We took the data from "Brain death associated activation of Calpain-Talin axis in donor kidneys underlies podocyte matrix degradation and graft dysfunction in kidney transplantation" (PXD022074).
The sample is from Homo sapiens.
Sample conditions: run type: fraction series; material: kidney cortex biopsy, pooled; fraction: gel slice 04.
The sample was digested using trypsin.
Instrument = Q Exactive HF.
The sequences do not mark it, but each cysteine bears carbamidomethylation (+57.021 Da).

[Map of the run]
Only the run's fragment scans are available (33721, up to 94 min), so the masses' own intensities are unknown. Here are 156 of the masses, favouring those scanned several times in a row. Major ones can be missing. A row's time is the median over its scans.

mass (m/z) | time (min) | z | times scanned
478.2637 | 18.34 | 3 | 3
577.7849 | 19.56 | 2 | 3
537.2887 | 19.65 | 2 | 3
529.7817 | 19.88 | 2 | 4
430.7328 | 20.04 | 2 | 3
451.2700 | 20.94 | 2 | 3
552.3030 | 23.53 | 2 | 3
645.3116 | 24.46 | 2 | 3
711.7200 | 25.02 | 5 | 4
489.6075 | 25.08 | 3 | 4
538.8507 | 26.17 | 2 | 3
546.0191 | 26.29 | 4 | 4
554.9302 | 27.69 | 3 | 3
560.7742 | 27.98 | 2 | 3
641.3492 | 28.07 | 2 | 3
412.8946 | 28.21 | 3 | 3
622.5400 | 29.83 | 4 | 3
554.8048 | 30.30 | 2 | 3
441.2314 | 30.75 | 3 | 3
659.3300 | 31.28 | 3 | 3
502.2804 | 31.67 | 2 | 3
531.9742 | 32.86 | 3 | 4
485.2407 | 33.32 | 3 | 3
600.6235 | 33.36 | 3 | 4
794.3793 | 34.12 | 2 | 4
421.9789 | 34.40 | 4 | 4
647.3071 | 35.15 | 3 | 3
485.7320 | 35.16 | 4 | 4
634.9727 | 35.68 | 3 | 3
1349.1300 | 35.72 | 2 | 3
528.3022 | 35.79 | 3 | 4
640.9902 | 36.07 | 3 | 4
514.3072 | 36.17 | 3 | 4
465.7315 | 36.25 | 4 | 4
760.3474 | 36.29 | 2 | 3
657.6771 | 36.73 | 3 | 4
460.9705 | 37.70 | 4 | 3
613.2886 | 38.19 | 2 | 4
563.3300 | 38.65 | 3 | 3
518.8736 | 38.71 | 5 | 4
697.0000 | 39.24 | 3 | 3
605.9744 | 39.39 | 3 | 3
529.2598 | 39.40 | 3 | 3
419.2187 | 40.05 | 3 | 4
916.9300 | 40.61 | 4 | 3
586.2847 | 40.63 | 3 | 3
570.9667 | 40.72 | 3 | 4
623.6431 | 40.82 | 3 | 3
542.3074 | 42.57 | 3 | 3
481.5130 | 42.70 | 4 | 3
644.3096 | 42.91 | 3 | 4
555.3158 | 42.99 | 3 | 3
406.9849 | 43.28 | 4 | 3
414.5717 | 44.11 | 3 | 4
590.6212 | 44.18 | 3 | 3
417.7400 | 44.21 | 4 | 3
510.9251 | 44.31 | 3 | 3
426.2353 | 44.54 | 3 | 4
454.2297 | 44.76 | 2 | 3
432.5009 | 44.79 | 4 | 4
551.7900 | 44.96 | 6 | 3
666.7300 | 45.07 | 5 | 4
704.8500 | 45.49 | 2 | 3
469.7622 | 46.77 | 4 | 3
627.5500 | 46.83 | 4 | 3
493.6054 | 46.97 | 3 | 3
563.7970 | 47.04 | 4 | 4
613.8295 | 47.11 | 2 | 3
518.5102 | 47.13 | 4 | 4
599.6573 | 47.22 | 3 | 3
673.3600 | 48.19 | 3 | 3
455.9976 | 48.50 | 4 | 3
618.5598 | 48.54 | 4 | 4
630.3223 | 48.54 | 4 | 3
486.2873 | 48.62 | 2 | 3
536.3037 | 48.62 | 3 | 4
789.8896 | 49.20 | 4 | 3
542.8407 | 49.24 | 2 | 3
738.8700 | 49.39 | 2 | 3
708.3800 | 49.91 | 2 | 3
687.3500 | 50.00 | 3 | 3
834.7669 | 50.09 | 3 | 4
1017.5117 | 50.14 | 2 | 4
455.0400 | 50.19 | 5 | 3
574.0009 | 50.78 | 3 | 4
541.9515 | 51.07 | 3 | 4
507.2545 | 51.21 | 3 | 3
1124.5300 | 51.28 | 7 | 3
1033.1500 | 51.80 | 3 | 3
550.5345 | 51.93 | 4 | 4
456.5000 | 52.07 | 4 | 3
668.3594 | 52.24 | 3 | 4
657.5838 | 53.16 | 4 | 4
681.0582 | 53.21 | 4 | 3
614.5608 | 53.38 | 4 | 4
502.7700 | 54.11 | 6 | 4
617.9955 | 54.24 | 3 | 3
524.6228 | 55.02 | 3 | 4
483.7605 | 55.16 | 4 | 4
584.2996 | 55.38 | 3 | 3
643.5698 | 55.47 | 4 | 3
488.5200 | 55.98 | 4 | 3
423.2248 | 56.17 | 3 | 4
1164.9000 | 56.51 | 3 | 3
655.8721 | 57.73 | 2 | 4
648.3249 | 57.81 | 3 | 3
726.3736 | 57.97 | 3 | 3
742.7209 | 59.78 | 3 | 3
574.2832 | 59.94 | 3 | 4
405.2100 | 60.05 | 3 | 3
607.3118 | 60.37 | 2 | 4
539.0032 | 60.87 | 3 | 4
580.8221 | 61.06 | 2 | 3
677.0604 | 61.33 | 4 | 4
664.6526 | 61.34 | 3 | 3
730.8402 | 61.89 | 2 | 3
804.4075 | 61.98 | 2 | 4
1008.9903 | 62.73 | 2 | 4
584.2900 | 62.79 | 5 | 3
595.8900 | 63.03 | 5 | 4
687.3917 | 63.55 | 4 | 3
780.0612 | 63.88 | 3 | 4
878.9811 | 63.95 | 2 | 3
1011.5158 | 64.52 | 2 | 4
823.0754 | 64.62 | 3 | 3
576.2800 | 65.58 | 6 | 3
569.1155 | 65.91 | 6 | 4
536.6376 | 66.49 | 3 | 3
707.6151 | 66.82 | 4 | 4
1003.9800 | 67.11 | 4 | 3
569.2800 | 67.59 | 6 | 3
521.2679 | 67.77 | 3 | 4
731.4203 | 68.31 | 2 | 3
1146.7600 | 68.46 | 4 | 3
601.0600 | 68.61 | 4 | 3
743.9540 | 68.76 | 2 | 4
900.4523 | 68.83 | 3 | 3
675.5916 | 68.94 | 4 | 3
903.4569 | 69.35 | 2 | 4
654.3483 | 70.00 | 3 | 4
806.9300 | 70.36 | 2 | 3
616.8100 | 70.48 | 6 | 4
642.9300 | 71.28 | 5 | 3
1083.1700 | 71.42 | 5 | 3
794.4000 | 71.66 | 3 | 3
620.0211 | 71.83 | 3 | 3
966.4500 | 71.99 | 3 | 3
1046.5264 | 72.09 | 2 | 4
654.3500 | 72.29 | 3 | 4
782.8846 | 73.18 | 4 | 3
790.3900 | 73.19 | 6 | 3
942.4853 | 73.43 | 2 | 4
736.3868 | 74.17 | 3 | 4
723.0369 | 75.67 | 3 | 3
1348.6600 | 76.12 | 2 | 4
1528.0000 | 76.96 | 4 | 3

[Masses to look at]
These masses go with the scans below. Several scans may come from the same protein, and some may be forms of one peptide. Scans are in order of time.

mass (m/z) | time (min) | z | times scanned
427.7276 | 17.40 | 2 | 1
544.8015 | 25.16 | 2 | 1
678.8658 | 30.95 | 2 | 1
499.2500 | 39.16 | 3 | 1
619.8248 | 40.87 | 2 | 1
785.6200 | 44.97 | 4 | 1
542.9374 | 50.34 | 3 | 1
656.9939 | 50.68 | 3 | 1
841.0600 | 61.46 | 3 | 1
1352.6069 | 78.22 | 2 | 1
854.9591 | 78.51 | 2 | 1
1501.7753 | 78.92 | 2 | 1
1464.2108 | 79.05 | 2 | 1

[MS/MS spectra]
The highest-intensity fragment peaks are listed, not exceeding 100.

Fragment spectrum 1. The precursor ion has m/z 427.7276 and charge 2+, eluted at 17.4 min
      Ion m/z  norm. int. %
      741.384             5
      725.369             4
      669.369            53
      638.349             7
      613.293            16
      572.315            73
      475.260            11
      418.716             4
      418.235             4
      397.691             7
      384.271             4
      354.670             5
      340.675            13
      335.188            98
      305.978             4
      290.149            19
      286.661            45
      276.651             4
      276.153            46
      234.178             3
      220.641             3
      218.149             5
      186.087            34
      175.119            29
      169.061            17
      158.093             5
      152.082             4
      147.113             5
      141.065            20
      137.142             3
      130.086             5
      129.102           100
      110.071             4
Peak assignments:
335.188 → y6(2+)
572.315 → y5
669.369 → y6
286.661 → y5(2+)
186.087 → b2
175.119 → y1
290.149 → y2
169.061 → b2-NH3
340.675 → b7(2+)
475.260 → y4
158.093 → a2
Likeliest peptide: ANPPGKDR, 99%

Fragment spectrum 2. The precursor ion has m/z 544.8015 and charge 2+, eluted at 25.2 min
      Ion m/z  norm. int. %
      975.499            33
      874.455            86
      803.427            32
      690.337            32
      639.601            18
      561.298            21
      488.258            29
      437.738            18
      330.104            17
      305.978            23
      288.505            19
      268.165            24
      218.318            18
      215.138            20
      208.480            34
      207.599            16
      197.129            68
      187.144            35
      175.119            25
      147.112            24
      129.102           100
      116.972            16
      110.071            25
Peak assignments:
129.102 → y1-H2O
874.455 → y7
197.129 → b2-H2O
187.144 → a2
975.499 → y8
690.337 → y5
803.427 → y6
488.258 → y8(2+)
268.165 → b3-H2O
147.112 → y1
561.298 → y4
215.138 → b2
437.738 → y7(2+)
Likeliest peptide: LTALEEREK, 99%

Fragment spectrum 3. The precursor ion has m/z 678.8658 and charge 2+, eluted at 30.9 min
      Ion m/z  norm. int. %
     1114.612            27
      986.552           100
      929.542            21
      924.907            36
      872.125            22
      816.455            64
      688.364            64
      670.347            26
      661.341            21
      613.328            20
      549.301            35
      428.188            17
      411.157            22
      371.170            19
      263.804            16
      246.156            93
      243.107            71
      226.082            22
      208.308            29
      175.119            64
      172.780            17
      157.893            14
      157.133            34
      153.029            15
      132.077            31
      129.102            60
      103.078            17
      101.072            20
Peak assignments:
986.552 → y9
246.156 → y2
243.107 → b2
816.455 → y7
175.119 → y1
688.364 → y6
549.301 → y10-NH3(2+)
1114.612 → y10
670.347 → prec-NH3(2+)
411.157 → b4-NH3
226.082 → b2-NH3
929.542 → y8
613.328 → y11-NH3(2+)
101.072 → imm. Q
371.170 → b3
428.188 → b4
Likeliest peptide: NQQGIKAEIEAR, 99%

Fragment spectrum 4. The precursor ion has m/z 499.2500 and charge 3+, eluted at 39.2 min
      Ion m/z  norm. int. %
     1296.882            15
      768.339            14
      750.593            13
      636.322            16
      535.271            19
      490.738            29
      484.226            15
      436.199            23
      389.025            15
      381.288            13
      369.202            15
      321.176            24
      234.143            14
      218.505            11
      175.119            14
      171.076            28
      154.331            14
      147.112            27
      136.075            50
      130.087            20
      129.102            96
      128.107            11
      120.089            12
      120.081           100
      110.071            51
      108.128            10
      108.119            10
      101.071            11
Peak assignments: none made
Likeliest peptide: no reliable match

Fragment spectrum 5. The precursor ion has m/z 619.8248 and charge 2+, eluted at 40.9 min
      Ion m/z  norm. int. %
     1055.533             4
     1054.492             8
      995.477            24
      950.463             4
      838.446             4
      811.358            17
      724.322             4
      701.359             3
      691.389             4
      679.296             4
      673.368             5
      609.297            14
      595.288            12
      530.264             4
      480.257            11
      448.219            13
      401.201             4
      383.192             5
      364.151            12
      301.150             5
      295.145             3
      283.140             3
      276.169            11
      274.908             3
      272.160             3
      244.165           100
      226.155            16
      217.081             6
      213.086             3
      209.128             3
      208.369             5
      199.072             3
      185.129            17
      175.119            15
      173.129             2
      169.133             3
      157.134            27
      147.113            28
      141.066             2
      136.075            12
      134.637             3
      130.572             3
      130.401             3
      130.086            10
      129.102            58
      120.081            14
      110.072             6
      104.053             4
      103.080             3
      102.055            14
Peak assignments:
244.165 → y2
129.102 → y1-H2O
147.113 → y1
157.134 → a2
995.477 → b9
185.129 → b2
226.155 → y2-H2O
102.055 → imm. E
120.081 → imm. F
448.219 → internal FKGD
364.151 → internal SEF
480.257 → internal FFKG
276.169 → internal FK
130.086 → y1-NH3
217.081 → internal SE
301.150 → internal KGD
673.368 → y6-H2O
383.192 → b4-H2O
401.201 → b4
530.264 → b5-H2O
838.446 → y7
950.463 → y8-NH3
691.389 → y6
199.072 → internal SE-H2O
272.160 → b3
295.145 → internal FF
213.086 → internal DP
Likeliest peptide: ALSEFFKGDPK, 99%

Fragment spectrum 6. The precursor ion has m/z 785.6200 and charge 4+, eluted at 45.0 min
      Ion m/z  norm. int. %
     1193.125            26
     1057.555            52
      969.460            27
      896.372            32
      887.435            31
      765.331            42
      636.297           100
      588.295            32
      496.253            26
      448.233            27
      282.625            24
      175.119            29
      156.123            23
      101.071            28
Peak assignments:
636.297 → y5
765.331 → y6
896.372 → y7
175.119 → y1
101.071 → imm. Q
969.460 → b10
448.233 → y3
Likeliest peptide: STESAHAATLPPRGPEPSAQEQMEGMLCR with an M+1 precursor, 55%; or other, 45%

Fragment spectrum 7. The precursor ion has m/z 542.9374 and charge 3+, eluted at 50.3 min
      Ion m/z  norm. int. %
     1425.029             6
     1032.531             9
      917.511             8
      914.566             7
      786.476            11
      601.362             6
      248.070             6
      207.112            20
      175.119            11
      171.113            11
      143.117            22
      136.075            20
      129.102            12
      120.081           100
Peak assignments:
120.081 → imm. F
207.112 → a2
786.476 → y7
175.119 → y1
1032.531 → y9
917.511 → y8
601.362 → y5
248.070 → internal SC
Likeliest peptide: FSSCIDMGKELLAR, 90%

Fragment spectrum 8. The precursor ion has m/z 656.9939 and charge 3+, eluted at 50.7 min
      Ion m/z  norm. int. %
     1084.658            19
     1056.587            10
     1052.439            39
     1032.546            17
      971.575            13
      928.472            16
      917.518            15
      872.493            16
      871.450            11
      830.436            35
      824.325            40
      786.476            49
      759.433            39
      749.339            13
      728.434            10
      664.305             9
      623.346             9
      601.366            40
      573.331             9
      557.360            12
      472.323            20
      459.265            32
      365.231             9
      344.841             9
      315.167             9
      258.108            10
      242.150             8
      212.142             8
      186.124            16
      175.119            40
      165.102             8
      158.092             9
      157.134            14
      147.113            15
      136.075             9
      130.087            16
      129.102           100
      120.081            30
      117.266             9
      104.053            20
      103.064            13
Against scan 7, this peptide measures about 342.17 Da heavier. Shared peaks include that scan's y1, y5, y7, y8 and y9.
Peak assignments:
786.476 → y7
175.119 → y1
824.325 → b7
601.366 → y5
1052.439 → b9
459.265 → y8(2+)
120.081 → imm. F
472.323 → y4
104.053 → imm. M
1032.546 → y9
186.124 → internal GK
917.518 → y8
749.339 → b13(2+)
664.305 → b6
158.092 → y1-NH3
573.331 → y10(2+)
365.231 → y6(2+)
315.167 → internal GKE
Likeliest peptide: ADRFSSCIDMGKELLAR, 99%

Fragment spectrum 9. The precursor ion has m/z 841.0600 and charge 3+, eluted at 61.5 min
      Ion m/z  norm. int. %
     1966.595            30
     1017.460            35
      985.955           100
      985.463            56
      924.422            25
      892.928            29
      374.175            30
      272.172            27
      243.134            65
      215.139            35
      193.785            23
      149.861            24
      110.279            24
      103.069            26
Peak assignments:
243.134 → b2
985.463 → y8-NH3
1017.460 → y16(2+)
215.139 → a2
374.175 → b3
272.172 → y2
924.422 → y15(2+)
Likeliest peptide: ELMLWM(+15.99)DEVNLQMDAQERPR with an M+1 precursor, 50%; or ELMLWMDEVNLQM(+15.99)DAQERPR with an M+1 precursor, 40%
The doubt is over which residue is modified.

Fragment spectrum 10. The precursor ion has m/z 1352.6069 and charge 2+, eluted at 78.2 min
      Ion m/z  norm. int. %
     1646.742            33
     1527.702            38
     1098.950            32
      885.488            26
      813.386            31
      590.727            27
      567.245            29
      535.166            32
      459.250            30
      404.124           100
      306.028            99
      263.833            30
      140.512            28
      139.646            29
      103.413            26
Peak assignments:
404.124 → b3
1527.702 → y13
535.166 → b4
813.386 → y6
567.245 → y4
Likeliest peptide: CQDMVMAELVNSGEDVLVFYNDR, 60%; or other, 40%

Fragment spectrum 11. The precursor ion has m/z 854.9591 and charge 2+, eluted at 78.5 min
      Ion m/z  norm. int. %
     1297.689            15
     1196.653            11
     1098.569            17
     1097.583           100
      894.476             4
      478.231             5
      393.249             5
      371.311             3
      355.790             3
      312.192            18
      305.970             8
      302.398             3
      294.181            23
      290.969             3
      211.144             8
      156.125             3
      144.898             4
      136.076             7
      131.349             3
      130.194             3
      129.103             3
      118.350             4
Peak assignments:
1097.583 → y11
294.181 → y2
136.076 → imm. Y
393.249 → y3
129.103 → y1-H2O
Likeliest peptide: KDPDRGYGAGVVTVFK, 60%; or other, 40%

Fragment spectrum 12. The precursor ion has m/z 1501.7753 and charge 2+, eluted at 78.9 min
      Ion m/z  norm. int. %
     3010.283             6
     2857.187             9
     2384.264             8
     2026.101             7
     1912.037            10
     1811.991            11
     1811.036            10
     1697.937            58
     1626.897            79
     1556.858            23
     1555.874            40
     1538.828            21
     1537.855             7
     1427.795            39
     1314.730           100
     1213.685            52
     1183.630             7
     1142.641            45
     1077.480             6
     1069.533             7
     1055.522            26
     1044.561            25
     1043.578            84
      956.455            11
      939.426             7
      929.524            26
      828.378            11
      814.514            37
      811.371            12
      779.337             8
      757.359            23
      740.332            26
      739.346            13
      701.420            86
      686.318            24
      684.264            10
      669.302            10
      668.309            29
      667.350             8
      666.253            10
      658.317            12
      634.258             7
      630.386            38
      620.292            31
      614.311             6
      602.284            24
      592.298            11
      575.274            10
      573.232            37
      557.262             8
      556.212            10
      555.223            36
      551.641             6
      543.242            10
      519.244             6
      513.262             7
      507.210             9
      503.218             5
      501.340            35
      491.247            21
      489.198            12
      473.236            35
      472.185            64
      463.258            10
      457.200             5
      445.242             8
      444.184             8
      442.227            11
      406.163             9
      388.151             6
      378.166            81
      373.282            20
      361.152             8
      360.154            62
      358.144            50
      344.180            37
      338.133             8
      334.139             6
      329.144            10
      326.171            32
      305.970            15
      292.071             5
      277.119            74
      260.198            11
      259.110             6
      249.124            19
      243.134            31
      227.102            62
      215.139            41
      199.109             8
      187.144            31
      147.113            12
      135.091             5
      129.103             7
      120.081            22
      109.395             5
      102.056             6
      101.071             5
Peak assignments:
1314.730 → y12
701.420 → y6
1043.578 → y9
378.166 → b3
1626.897 → y15
277.119 → b2
472.185 → internal PEMN
227.102 → internal EP
360.154 → b3-H2O
1697.937 → y16
1213.685 → y11
358.144 → internal PEM
1142.641 → y10
215.139 → internal TL
1555.874 → y14
1427.795 → y13
630.386 → y5
573.232 → internal PEMNT
814.514 → y7
344.180 → internal ETL
473.236 → b4-H2O
501.340 → y4
326.171 → internal ETL-H2O
620.292 → b5
243.134 → internal LE
187.144 → internal TL-CO
929.524 → y8
686.318 → internal PEMNTL
602.284 → b5-H2O
120.081 → imm. F
1538.828 → y14-NH3
491.247 → b4
373.282 → y3
249.124 → a2
147.113 → y1
442.227 → internal VNDI
592.298 → a5
828.378 → b7-H2O
260.198 → y2
1912.037 → y18
1811.036 → y17
329.144 → internal VND
463.258 → a4
199.109 → internal EP-CO
1183.630 → y22-NH3(2+)
129.103 → y1-H2O
2026.101 → y19
1537.855 → y14-H2O
259.110 → b2-H2O
102.056 → imm. E
101.071 → imm. Q
Likeliest peptide: FETLEPEMNTLAAQITAVNDIAEQLLK, 99%

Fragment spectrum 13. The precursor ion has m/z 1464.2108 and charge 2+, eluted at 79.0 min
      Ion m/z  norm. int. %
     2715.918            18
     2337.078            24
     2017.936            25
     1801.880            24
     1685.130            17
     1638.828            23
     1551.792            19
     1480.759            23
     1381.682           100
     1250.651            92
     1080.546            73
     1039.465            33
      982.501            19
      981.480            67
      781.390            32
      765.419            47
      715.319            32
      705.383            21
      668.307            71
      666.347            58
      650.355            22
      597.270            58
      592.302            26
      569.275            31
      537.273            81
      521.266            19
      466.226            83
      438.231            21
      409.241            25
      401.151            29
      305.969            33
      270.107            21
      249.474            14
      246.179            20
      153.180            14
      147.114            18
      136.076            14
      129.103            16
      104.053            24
Peak assignments:
1381.682 → y12
1250.651 → y11
466.226 → internal PDGPV
1080.546 → y9
668.307 → b7
981.480 → y8
597.270 → b6
666.347 → y5
765.419 → y6
1039.465 → b10
781.390 → b8
569.275 → a6
401.151 → b4
409.241 → y3
2017.936 → y18
104.053 → imm. M
1801.880 → y16
1638.828 → y15
1480.759 → y13
270.107 → internal PDG
246.179 → y2
1551.792 → y14
147.114 → y1
136.076 → imm. Y
Likeliest peptide: MPDGPVALEESYSAVMGIVSEVEQYVK, 99%

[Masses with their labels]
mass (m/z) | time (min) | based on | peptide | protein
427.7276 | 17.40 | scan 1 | ANPPGKDR | SPTBN2
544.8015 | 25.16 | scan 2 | LTALEEREK | SPTBN2
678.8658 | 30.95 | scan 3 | NQQGIKAEIEAR | SPTBN2
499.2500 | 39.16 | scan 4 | not assigned | -
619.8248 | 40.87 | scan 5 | ALSEFFKGDPK | FLNB
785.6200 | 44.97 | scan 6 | STESAHAATLPPRGPEPSAQEQMEGMLCR with an M+1 precursor (uncertain) | SPTBN2, if the peptide is right
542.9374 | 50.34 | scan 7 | FSSCIDMGKELLAR | SPTBN2
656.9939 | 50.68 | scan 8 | ADRFSSCIDMGKELLAR | SPTBN2
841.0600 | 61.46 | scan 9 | ELMLWM(+15.99)DEVNLQMDAQERPR with an M+1 precursor (site uncertain) | SPTBN2
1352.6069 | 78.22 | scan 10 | CQDMVMAELVNSGEDVLVFYNDR (uncertain) | ITPR1, if the peptide is right
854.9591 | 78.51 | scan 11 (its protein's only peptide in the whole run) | KDPDRGYGAGVVTVFK (uncertain) | ADPRS, if the peptide is right (rests on one peptide)
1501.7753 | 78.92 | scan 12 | FETLEPEMNTLAAQITAVNDIAEQLLK | SPTBN2
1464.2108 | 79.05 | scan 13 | MPDGPVALEESYSAVMGIVSEVEQYVK | DYNC1H1

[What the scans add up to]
- Scans 1, 2, 3, 7, 8, 9 and 12: 7 peptides of Spectrin beta chain, non-erythrocytic 2 (SPTBN2, O15020). These scans cover residues 894-928, 1918-1937, 1948-1976 and 2075-2083 of its 2390 residues. Scan 6 may belong here too.